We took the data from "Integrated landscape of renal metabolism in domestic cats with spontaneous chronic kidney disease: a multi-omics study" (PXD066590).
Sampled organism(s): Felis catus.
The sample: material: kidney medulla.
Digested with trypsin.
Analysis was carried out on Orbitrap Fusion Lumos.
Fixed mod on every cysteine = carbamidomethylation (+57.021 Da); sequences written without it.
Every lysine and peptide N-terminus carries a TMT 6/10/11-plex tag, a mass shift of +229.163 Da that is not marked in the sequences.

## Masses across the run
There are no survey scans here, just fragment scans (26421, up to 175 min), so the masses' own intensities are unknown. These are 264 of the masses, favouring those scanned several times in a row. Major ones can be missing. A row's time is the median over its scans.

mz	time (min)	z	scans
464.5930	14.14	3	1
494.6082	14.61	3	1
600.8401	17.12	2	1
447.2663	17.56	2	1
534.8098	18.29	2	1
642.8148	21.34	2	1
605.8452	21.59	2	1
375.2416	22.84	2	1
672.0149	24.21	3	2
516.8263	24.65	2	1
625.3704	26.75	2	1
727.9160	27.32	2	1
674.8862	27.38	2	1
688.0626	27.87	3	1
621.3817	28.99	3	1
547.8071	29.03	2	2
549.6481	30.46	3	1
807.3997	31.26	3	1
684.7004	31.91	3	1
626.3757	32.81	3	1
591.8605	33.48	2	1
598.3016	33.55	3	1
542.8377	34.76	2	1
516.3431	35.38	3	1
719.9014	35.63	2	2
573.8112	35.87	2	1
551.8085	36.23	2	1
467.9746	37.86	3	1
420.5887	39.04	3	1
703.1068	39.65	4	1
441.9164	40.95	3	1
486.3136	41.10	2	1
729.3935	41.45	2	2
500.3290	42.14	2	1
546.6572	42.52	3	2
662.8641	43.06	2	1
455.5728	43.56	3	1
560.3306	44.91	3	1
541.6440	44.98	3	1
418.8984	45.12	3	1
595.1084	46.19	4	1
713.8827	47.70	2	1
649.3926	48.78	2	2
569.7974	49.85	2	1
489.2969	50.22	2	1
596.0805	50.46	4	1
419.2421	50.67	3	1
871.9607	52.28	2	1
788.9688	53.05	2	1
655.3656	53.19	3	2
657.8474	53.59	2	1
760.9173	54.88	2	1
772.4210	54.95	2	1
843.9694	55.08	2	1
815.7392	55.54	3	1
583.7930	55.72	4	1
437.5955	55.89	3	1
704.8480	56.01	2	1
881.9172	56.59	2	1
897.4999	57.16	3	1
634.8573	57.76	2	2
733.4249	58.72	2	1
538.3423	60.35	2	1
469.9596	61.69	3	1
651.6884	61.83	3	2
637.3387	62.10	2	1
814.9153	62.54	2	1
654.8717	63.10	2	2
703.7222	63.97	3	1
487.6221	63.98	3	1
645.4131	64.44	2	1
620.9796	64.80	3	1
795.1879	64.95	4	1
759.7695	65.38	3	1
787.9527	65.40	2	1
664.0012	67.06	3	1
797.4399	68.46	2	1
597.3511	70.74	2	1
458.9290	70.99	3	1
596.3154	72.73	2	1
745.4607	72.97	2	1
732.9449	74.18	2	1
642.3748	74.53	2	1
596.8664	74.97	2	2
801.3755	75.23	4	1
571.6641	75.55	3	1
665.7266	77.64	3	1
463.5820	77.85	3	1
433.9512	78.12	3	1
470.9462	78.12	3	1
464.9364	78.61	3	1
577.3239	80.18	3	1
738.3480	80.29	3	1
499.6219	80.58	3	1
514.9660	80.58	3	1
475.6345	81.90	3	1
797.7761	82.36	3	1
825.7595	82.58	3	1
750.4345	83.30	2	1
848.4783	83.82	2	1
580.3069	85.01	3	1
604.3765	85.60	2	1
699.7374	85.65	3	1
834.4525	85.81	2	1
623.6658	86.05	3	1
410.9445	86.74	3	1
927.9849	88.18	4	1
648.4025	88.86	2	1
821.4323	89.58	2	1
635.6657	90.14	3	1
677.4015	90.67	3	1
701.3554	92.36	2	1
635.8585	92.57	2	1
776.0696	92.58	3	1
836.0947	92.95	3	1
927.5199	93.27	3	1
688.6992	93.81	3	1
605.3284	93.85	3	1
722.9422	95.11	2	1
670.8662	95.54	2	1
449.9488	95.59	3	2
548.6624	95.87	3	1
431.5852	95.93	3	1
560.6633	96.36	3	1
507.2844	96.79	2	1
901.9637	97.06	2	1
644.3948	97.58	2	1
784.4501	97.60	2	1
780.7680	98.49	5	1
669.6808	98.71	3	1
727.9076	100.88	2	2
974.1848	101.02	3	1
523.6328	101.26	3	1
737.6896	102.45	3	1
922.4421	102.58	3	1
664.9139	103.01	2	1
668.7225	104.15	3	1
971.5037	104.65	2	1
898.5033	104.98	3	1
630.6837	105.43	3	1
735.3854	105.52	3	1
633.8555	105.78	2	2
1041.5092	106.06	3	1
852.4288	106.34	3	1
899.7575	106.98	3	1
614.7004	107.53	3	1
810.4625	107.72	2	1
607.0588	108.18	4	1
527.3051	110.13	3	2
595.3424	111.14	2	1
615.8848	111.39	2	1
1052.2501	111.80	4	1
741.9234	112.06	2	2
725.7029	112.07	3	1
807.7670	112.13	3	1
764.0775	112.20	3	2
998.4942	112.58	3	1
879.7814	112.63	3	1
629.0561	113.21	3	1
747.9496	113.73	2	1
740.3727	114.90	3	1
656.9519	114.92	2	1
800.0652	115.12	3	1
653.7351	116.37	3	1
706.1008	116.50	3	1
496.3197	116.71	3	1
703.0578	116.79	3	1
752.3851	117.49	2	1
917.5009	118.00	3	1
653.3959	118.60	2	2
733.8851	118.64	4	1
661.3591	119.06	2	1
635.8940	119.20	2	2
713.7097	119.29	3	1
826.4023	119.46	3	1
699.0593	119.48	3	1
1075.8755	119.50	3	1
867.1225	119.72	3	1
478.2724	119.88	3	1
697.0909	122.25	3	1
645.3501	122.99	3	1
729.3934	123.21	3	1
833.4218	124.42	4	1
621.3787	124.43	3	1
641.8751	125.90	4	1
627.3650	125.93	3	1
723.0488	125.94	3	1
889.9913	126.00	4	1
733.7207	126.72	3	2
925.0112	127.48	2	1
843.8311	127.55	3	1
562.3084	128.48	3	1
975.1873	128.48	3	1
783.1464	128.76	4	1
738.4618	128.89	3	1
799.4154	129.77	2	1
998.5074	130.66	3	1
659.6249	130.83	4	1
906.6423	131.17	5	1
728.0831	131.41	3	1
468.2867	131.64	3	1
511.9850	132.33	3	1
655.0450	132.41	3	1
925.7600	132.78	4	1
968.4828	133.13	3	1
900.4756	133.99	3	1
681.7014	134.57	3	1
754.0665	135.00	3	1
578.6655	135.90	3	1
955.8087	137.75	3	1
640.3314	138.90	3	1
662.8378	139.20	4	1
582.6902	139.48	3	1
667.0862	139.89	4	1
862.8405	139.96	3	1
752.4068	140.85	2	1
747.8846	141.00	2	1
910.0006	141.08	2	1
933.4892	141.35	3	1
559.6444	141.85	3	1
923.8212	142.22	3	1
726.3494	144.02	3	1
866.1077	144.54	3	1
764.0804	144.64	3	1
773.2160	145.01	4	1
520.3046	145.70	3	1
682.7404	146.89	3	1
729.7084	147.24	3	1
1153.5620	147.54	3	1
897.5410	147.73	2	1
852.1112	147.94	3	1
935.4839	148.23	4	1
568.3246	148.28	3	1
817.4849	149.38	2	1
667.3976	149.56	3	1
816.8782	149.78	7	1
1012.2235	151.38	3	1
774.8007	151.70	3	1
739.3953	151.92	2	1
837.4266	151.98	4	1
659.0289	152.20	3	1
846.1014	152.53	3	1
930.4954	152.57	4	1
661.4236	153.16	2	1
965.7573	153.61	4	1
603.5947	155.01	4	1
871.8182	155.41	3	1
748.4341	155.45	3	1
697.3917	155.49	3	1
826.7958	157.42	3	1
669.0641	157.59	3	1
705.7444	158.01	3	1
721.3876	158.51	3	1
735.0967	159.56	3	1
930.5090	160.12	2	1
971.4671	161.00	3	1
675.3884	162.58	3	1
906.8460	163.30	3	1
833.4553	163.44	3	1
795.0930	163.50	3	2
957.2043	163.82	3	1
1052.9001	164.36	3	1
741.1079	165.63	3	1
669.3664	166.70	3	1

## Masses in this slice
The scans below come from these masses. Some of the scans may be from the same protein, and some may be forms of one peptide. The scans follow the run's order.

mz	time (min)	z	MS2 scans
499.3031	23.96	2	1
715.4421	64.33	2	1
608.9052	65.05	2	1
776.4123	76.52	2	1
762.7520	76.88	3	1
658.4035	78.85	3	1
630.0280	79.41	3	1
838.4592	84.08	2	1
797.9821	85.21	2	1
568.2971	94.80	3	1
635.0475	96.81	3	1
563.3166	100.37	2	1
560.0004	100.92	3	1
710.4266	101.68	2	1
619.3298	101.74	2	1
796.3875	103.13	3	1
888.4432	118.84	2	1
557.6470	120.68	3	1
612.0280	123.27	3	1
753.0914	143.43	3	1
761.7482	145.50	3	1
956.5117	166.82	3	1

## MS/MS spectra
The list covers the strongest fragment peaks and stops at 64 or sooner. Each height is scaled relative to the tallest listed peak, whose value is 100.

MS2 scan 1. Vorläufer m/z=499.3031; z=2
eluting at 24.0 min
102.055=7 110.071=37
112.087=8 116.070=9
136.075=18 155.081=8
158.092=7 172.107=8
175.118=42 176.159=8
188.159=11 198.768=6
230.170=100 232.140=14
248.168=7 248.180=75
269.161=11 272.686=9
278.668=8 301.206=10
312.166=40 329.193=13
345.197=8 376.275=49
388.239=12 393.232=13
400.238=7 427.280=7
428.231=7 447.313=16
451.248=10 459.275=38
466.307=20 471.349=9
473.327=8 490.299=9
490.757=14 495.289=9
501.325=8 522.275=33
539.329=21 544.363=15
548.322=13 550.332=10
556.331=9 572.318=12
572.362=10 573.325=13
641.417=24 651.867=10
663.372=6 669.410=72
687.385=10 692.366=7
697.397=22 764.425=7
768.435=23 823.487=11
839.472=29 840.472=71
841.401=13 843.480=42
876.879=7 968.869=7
Best candidate: ASAPLPGR (confidence 0.99)
Marked peaks:
112.087,immonium R-NH3
158.092,y1-NH3
175.118,y1
230.170,cleaved tag
232.140,y2
301.206,b1
312.166,y3-NH3
329.193,y3
388.239,b2
459.275,b3
490.299,prec-H2O++
539.329,y5
556.331,b4
641.417,a5
669.410,b5
697.397,y7
823.487,b7

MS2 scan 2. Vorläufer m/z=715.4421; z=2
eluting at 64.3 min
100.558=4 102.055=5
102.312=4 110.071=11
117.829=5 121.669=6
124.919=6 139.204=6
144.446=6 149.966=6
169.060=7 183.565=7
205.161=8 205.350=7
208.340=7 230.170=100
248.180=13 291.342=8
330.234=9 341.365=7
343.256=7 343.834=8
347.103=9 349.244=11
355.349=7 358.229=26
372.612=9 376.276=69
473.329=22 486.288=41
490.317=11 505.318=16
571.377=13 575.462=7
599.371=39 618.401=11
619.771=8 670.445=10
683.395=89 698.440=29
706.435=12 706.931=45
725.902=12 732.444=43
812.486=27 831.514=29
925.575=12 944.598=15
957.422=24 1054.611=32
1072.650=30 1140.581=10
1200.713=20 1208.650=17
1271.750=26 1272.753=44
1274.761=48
Best candidate: QQLVNLEK (confidence 0.99)
Marked peaks:
102.055,immonium E
230.170,cleaved tag
330.234,a1
358.229,b1
376.276,y1
486.288,b2
505.318,y2
571.377,a3
599.371,b3
618.401,y3
670.445,a4
698.440,b4
706.435,prec-H2O++
706.931,prec-NH3++
732.444,y4
812.486,b5
831.514,y5
925.575,b6
944.598,y6
1054.611,b7
1072.650,y7

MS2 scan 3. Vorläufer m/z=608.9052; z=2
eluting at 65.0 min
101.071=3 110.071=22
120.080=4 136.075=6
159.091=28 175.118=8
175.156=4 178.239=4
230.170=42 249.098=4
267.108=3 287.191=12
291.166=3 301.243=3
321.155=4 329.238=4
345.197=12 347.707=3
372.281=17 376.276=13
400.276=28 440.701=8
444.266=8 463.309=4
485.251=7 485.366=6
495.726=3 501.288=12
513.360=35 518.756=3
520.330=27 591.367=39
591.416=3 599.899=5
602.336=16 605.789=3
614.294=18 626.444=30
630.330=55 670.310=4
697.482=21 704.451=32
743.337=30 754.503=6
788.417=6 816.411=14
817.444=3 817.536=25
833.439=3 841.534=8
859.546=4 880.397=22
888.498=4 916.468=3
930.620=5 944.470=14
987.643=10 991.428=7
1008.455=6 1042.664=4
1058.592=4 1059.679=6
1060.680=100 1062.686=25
Best candidate: GIILAGSK (confidence 0.99)
Marked peaks:
230.170,cleaved tag
287.191,b1
372.281,a2
376.276,y1
400.276,b2
463.309,y2
485.366,a3
513.360,b3
520.330,y3
591.367,y4
599.899,prec-H2O++
626.444,b4
697.482,b5
704.451,y5
754.503,b6
817.536,y6
841.534,b7
930.620,y7

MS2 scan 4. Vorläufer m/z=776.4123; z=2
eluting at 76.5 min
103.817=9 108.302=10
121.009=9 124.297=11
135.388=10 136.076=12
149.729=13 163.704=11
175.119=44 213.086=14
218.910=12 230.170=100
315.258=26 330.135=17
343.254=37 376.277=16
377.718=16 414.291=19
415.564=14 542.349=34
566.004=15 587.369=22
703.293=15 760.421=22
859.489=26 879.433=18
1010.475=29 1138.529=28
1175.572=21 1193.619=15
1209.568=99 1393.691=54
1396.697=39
Best candidate: LAQMSVCSSLAR (confidence 0.99)
Marked peaks:
175.119,y1
230.170,cleaved tag
315.258,a1
343.254,b1
414.291,b2
542.349,b3
760.421,b5
859.489,b6
879.433,y8
1010.475,y9
1138.529,y10
1175.572,b9-H2O
1209.568,y11

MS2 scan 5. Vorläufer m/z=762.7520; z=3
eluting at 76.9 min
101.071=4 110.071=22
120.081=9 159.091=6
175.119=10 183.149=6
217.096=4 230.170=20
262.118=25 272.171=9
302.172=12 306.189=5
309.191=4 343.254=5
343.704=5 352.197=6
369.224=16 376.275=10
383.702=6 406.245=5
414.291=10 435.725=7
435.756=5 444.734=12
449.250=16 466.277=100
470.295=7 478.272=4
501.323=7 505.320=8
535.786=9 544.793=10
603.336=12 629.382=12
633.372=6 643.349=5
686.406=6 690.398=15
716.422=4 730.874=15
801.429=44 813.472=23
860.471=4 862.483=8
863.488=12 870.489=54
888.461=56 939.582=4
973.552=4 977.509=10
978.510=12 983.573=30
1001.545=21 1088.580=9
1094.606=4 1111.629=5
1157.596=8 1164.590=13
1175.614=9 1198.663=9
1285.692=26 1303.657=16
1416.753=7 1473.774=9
Best candidate: LASQGDSISSQLGPIHPPPR (confidence 0.99)
Marked peaks:
101.071,immonium Q
110.071,immonium H
175.119,y1
230.170,cleaved tag
272.171,y2
302.172,y5++
343.254,b1
352.197,y3-NH3
369.224,y3
414.291,b2
449.250,y4-NH3
466.277,y4
501.323,b3
603.336,y5
629.382,b4
643.349,y12++
686.406,b5
716.422,y6
801.429,b6
813.472,y7
860.471,a7
870.489,y8
888.461,b7
973.552,a8
983.573,y9
1001.545,b8
1088.580,b9
1094.606,y10-NH3
1111.629,y10
1157.596,b10-H2O
1175.614,b10
1198.663,y11
1285.692,y12
1303.657,b11
1416.753,b12
1473.774,b13

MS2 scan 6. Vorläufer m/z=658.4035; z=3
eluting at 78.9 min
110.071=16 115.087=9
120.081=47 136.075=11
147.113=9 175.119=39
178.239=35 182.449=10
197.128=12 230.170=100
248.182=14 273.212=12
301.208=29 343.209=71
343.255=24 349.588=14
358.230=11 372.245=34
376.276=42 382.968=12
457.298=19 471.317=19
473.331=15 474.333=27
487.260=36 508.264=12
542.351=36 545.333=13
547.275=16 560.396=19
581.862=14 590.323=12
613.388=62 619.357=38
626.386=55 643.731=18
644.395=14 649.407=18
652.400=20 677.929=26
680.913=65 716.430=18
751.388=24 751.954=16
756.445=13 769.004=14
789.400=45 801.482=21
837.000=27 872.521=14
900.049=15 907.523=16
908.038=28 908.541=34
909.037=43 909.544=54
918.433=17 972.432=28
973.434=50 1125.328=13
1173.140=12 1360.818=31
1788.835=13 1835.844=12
Best candidate: AAVAAPTSVKPIFSR (confidence 0.99)
Marked peaks:
120.081,immonium F
175.119,y1
230.170,cleaved tag
273.212,a1
301.208,b1
372.245,b2
471.317,b3
542.351,b4
581.862,y8++
613.388,b5
619.357,y5
652.400,prec-H2O+++
677.929,b10++
680.913,y10++
716.430,y11++
751.954,y12++
801.482,y13++
837.000,y14++
900.049,b14++
1360.818,y10

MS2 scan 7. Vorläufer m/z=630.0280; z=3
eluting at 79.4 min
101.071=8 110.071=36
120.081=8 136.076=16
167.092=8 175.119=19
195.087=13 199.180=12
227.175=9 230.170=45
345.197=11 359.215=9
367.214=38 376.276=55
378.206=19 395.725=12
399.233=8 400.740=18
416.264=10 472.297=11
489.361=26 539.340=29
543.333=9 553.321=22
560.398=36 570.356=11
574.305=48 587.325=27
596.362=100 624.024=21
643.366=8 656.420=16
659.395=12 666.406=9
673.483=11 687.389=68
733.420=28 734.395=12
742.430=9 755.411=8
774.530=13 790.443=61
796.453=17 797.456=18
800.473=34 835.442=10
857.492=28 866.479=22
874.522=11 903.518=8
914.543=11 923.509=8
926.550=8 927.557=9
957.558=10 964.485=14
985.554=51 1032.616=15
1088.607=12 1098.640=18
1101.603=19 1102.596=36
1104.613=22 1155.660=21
Best candidate: ETNILGQIGHGYK (confidence 0.99)
Marked peaks:
101.071,immonium Q
110.071,immonium H
136.076,immonium Y
167.092,internal GH-CO
195.087,internal GH
199.180,internal IL-CO
227.175,internal IL
230.170,cleaved tag
359.215,b1
367.214,y4++
376.276,y1
395.725,y5++
539.340,y2
574.305,b3
596.362,y3
624.024,prec-H2O+++
659.395,a4
687.389,b4
733.420,y4
790.443,y5
800.473,b5
857.492,b6
957.558,a7
985.554,b7
1088.607,y8
1098.640,b8
1155.660,b9

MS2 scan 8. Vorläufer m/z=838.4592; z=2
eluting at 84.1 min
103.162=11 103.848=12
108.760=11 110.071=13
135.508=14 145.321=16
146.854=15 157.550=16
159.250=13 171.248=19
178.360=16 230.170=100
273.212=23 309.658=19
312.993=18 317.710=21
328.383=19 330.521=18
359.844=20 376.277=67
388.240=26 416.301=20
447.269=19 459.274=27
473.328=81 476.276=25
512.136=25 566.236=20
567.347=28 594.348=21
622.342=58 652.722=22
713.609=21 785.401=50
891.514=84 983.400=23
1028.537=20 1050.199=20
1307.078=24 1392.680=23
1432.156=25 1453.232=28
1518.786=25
Best candidate: ASAYYPSSFPK (confidence 0.99)
Marked peaks:
230.170,cleaved tag
273.212,a1
376.277,y1
388.240,b2
459.274,b3
473.328,y2
594.348,a4
622.342,b4
785.401,b5
891.514,y6

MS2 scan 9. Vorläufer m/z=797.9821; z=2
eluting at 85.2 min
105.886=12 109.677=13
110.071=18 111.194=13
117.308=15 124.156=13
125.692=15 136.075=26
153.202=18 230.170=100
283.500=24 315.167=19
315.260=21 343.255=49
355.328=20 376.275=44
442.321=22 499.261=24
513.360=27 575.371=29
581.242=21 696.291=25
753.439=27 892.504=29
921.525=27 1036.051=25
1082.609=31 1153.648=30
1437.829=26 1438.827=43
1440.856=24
Best candidate: LVASAYSVAQK (confidence 0.99)
Marked peaks:
136.075,immonium Y
230.170,cleaved tag
315.260,a1
343.255,b1
376.275,y1
442.321,b2
513.360,b3
575.371,y3
921.525,b7
1082.609,y8
1153.648,y9

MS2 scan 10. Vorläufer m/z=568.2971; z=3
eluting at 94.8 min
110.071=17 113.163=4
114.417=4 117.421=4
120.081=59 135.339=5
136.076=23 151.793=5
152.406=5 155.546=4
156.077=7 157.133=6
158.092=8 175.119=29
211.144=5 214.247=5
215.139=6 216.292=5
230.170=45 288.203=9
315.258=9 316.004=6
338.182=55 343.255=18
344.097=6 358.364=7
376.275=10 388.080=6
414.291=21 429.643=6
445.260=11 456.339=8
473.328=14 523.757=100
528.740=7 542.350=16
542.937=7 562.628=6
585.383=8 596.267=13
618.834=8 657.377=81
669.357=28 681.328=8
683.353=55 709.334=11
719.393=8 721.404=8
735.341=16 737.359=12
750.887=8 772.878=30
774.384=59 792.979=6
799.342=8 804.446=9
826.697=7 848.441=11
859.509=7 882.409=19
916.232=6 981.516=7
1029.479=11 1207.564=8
Best candidate: IAQDFFREEYR (confidence 0.99)
Marked peaks:
120.081,immonium F
136.076,immonium Y
158.092,y1-NH3
175.119,y1
230.170,cleaved tag
315.258,a1
338.182,y2
343.255,b1
414.291,b2
523.757,y7++
542.350,b3
596.267,y4
618.834,b8++
657.377,b4
683.353,b9++
735.341,y5-NH3
804.446,b5
882.409,y6-NH3
1029.479,y7-NH3

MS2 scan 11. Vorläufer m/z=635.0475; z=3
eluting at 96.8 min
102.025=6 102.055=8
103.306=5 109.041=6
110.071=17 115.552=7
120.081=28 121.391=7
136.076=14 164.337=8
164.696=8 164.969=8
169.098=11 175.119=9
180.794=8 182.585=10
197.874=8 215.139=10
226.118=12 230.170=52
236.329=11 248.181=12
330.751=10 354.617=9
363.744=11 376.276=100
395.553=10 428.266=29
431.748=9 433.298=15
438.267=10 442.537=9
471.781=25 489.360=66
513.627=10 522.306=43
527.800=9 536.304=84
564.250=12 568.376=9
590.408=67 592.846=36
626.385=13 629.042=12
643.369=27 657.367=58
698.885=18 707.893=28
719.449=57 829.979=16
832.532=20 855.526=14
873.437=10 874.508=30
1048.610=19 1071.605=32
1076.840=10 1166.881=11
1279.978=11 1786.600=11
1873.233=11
Best candidate: RQVLESELETLK (confidence 0.99)
Marked peaks:
102.055,immonium E
215.139,internal TL
230.170,cleaved tag
363.744,b4++
376.276,y1
428.266,b5++
471.781,b6++
489.360,y2
536.304,b7++
590.408,y3
592.846,b8++
629.042,prec-H2O+++
657.367,b9++
698.885,b10-H2O++
707.893,b10++
719.449,y4
832.532,y5
855.526,b5
1048.610,y7
1071.605,b7

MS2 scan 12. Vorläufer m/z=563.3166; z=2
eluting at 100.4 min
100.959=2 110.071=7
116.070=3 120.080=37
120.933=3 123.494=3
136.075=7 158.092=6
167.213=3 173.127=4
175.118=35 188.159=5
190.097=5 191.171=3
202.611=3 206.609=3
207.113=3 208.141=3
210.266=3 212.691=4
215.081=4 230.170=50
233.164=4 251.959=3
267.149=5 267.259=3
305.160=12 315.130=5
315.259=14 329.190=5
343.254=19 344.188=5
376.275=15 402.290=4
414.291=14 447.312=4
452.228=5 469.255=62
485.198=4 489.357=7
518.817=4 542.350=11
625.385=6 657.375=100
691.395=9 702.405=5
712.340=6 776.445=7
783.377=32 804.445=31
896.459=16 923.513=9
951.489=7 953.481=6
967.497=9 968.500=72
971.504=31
Relative to scan 10, this peptide measures about 577.25 Da lighter. Recurring here: that scan's b1, b2, b3, b4, b5 and y1.
Best candidate: IAQDFFR (confidence 0.99)
Marked peaks:
120.080,immonium F
158.092,y1-NH3
175.118,y1
230.170,cleaved tag
305.160,y2-NH3
315.130,internal AQD
315.259,a1
343.254,b1
414.291,b2
452.228,y3-NH3
469.255,y3
542.350,b3
657.375,b4
712.340,y5
776.445,a5
783.377,y6
804.445,b5

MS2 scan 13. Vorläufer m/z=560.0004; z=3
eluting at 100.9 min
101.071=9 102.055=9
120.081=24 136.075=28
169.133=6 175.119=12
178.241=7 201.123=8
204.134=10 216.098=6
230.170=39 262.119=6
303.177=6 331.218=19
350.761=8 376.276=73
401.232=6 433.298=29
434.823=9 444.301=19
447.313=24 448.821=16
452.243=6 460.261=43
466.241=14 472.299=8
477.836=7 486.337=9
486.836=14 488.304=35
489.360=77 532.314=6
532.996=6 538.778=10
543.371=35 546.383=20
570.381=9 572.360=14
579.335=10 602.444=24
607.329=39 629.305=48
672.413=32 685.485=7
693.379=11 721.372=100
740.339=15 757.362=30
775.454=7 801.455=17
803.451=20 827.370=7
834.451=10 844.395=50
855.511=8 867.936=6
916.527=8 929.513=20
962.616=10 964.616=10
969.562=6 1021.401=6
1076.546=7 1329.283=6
Best candidate: TIVEEQM[Oxidation]ILK (confidence 0.99)
Marked peaks:
101.071,immonium Q
102.055,immonium E
230.170,cleaved tag
331.218,b1
376.276,y1
444.301,b2
489.360,y2
543.371,b3
602.444,y3
672.413,b4
685.485,y4-CH4SO
801.455,b5
929.513,b6
1076.546,b7

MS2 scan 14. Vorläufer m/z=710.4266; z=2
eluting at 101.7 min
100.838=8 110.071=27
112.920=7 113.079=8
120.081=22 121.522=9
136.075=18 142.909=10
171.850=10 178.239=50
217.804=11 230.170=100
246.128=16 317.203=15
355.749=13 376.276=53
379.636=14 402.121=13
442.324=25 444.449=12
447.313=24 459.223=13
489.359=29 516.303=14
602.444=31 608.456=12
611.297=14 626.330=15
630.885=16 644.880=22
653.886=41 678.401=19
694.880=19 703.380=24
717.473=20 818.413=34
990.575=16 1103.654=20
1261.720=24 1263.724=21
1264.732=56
Best candidate: SLASN[Deamidated]DLKL (confidence 0.98)
Marked peaks:
230.170,cleaved tag
317.203,b1
489.359,y2
602.444,y3
644.880,b8++
703.380,b5
717.473,y4
818.413,b6
990.575,y7
1103.654,y8

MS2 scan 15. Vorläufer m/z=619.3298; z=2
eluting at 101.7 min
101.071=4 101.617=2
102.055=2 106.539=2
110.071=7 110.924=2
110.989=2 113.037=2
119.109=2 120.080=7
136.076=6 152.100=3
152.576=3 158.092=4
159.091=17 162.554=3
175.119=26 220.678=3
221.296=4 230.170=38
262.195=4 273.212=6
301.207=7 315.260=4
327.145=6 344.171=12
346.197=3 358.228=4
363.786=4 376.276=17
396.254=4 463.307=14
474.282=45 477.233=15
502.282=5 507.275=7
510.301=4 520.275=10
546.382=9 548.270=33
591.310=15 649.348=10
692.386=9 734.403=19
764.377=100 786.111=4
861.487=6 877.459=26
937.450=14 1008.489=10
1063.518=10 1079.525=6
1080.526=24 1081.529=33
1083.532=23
Best candidate: AGGSFDLWR (confidence 0.99)
Marked peaks:
120.080,immonium F
158.092,y1-NH3
159.091,immonium W
175.119,y1
230.170,cleaved tag
273.212,a1
301.207,b1
344.171,y2-NH3
358.228,b2
474.282,y3
502.282,b4
649.348,b5
764.377,b6
877.459,b7
937.450,y8

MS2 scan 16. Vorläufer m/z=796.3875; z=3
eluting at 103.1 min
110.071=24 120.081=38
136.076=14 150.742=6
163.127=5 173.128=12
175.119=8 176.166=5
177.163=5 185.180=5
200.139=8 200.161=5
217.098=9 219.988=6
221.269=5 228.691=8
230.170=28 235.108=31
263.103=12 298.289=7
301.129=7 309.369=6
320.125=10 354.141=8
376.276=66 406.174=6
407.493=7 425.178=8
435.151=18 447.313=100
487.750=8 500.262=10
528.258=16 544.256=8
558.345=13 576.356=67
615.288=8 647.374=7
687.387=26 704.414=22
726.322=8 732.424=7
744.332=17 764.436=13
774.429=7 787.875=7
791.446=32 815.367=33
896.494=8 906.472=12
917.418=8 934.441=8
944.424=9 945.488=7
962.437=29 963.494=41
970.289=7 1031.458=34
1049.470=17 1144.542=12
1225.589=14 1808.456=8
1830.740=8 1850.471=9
Best candidate: none found

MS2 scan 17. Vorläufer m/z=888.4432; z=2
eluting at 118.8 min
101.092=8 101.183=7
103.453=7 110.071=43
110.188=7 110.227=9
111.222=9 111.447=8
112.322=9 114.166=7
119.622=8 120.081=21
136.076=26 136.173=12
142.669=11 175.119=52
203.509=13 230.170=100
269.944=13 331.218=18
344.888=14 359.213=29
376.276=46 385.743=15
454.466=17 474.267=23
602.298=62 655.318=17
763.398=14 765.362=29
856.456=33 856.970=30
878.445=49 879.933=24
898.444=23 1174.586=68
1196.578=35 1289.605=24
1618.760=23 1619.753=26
Best candidate: EQDYIFGNYIER (confidence 0.99)
Marked peaks:
120.081,immonium F
136.076,immonium Y
175.119,y1
230.170,cleaved tag
331.218,a1
359.213,b1
602.298,b3
765.362,b4
878.445,b5
879.933,prec-NH3++
898.444,y7
1174.586,y9
1196.578,b8
1289.605,y10

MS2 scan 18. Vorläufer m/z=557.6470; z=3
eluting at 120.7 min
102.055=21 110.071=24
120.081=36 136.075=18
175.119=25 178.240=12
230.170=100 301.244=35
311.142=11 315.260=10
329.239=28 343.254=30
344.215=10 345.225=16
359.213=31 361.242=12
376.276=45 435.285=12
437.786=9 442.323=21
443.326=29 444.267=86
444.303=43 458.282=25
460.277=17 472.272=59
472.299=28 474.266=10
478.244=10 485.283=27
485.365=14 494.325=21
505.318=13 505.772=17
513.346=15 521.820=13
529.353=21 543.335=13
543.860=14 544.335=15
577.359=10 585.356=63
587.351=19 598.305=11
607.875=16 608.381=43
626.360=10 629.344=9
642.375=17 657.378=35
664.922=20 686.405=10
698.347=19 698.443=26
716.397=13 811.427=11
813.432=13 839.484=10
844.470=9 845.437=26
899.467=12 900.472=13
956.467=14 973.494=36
Best candidate: NQLLQEELEGLR (confidence 0.99)
Marked peaks:
102.055,immonium E
175.119,y1
230.170,cleaved tag
344.215,b1
345.225,y3
472.272,b2
474.266,y4
478.244,y8-H2O++
585.356,b3
587.351,y5
698.443,b4
716.397,y6
845.437,y7
956.467,y8-NH3
973.494,y8

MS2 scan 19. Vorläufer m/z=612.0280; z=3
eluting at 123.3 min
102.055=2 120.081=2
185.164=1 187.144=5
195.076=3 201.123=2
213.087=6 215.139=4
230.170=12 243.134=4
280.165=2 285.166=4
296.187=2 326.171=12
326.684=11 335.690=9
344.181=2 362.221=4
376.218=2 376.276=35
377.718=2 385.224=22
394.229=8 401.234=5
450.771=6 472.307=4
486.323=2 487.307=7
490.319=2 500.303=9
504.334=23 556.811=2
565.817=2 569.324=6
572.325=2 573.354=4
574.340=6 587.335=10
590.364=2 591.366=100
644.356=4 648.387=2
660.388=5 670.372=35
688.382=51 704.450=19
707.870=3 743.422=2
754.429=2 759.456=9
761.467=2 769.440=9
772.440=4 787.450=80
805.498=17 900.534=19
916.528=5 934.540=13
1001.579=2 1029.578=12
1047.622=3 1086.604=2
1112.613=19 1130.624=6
Best candidate: GNVSTVIETISQK (confidence 0.99)
Marked peaks:
102.055,immonium E
187.144,internal TI-CO
201.123,internal TV
215.139,internal TI
230.170,cleaved tag
243.134,internal IE
296.187,y3++
326.171,internal IET-H2O
344.181,internal IET
376.276,y1
401.234,b2
472.307,a3
486.323,y2-H2O
487.307,y2-NH3
500.303,b3
504.334,y2
569.324,b4-H2O
573.354,y3-H2O
574.340,y3-NH3
587.335,b4
591.366,y3
660.388,a5
670.372,b5-H2O
688.382,b5
704.450,y4
759.456,a6
769.440,b6-H2O
787.450,b6
805.498,y5
900.534,b7
916.528,y6-H2O
934.540,y6
1001.579,a8
1029.578,b8
1047.622,y7
1112.613,b9-H2O
1130.624,b9

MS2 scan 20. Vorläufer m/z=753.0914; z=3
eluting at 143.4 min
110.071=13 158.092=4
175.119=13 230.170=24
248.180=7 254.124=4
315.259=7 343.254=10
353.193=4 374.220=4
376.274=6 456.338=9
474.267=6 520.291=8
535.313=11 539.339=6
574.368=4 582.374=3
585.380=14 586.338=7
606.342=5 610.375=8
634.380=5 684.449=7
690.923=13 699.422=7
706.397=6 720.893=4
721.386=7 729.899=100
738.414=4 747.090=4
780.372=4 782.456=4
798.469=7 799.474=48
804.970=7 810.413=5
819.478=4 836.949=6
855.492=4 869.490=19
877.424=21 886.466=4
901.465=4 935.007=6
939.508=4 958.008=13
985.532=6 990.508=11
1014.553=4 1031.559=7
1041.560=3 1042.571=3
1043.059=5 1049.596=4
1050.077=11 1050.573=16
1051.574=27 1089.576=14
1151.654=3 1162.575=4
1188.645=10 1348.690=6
Best candidate: LLEVDNRVVLPMEMTIR (confidence 0.99)
Marked peaks:
158.092,y1-NH3
175.119,y1
230.170,cleaved tag
315.259,a1
343.254,b1
456.338,b2
520.291,y4
535.313,b7++
585.380,b3
634.380,b9++
684.449,b4
690.923,b10++
720.893,y12-H2O++
721.386,y12-NH3++
729.899,y12++
747.090,prec-H2O+++
780.372,y6
799.474,b5
804.970,b12++
836.949,y14++
869.490,b13++
877.424,y7
901.465,y15++
935.007,b14++
958.008,y16++
985.532,b15++
990.508,y8
1089.576,y9
1151.654,b8-NH3
1188.645,y10

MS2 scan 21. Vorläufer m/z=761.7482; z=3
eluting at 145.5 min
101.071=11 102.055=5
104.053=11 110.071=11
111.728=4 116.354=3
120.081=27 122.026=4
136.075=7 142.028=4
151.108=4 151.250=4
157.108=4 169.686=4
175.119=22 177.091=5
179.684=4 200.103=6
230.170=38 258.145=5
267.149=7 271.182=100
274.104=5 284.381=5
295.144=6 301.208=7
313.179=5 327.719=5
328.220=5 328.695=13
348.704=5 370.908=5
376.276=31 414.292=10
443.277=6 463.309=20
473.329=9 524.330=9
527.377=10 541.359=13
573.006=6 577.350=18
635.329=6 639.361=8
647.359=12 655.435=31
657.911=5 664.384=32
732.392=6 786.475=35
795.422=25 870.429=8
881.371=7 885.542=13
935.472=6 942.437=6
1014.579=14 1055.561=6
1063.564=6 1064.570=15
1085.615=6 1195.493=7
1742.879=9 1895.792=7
Best candidate: ALLQMVEAAGAVEDDPLRR (confidence 0.99)
Marked peaks:
101.071,immonium Q
102.055,immonium E
104.053,immonium M
157.108,y1-H2O
175.119,y1
200.103,internal AAG
230.170,cleaved tag
271.182,y4++
301.208,b1
328.695,y5++
414.292,b2
524.330,y4-NH3
527.377,b3
541.359,y4
635.329,y12++
639.361,y5-NH3
655.435,b4
786.475,b5
870.429,y16-NH3++
885.542,b6
935.472,y17++
1014.579,b7
1085.615,b8
1742.879,b15

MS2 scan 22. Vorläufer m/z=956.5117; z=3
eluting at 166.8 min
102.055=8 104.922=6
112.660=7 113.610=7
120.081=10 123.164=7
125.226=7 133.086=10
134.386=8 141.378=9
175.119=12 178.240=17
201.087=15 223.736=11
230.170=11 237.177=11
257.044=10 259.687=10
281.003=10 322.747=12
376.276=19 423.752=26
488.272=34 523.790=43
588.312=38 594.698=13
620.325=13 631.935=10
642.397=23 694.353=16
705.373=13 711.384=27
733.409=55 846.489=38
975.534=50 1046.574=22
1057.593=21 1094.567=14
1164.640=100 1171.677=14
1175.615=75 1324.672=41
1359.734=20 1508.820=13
Best candidate: FGEGLLEAELAALCPATLAPYYLR (confidence 0.90)
Marked peaks:
102.055,immonium E
120.081,immonium F
175.119,y1
201.087,internal EA
230.170,cleaved tag
620.325,b4
694.353,y5-NH3
711.384,y5
733.409,b5
846.489,b6
975.534,b7
1046.574,b8
1164.640,y10
1175.615,b9
1324.672,y11
1359.734,b11

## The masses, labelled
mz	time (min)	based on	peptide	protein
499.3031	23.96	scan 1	ASAPLPGR	HSPB6
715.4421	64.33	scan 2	QQLVNLEK	PPL
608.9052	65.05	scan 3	GIILAGSK	ACAD9
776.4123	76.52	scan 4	LAQMSVCSSLAR	BPNT1
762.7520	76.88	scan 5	LASQGDSISSQLGPIHPPPR	KHSRP
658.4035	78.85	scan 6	AAVAAPTSVKPIFSR	NDUFA6
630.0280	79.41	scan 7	ETNILGQIGHGYK	ACADSB
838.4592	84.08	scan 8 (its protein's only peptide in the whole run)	ASAYYPSSFPK	TMEM119 (rests on one peptide)
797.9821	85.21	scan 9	LVASAYSVAQK	BPNT1
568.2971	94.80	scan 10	IAQDFFREEYR	HIBCH
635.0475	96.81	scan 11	RQVLESELETLK	PPL
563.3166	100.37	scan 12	IAQDFFR	HIBCH
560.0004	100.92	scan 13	TIVEEQM[Oxidation]ILK	ACAD9
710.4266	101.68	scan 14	SLASN[Deamidated]DLKL	HIBCH
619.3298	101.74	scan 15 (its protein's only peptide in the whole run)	AGGSFDLWR	SYNGR2 (rests on one peptide)
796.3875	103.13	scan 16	unknown	-
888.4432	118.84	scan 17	EQDYIFGNYIER	ITIH3
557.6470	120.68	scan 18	NQLLQEELEGLR	PPL
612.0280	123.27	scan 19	GNVSTVIETISQK	ACAD9
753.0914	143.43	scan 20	LLEVDNRVVLPMEMTIR	MT-CO2
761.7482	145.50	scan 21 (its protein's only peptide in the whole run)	ALLQMVEAAGAVEDDPLRR	SLC4A2 (rests on one peptide)
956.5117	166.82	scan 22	FGEGLLEAELAALCPATLAPYYLR	HSPB6

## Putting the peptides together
- Scans 1 and 22: 2 peptides of SHSP domain-containing protein (HSPB6, A0ABI7X2P6). These scans cover residues 15-22 and 28-51 of its 258 residues.
- Scans 2, 11 and 18: 3 peptides of Periplakin (PPL, A0ABI7WGU8). These scans cover residues 961-972 and 1470-1489 of its 1753 residues.
- Scans 3, 13 and 19: 3 peptides of Acyl-CoA dehydrogenase family member 9 (ACAD9, A0ABI7WV79). These scans cover residues 152-159, 458-470 and 522-531 of its 621 residues.
- Scans 4 and 9: 2 peptides of 3'(2'),5'-bisphosphate nucleotidase 1 (BPNT1, A0ABI7W311). These scans cover residues 11-21 and 53-64 of its 308 residues.
- Scans 10, 12 and 14: 3 peptides of 3-hydroxyisobutyryl-CoA hydrolase (HIBCH, A0ABI7ZCK7). These scans cover residues 113-123 and 410-418 of its 418 residues.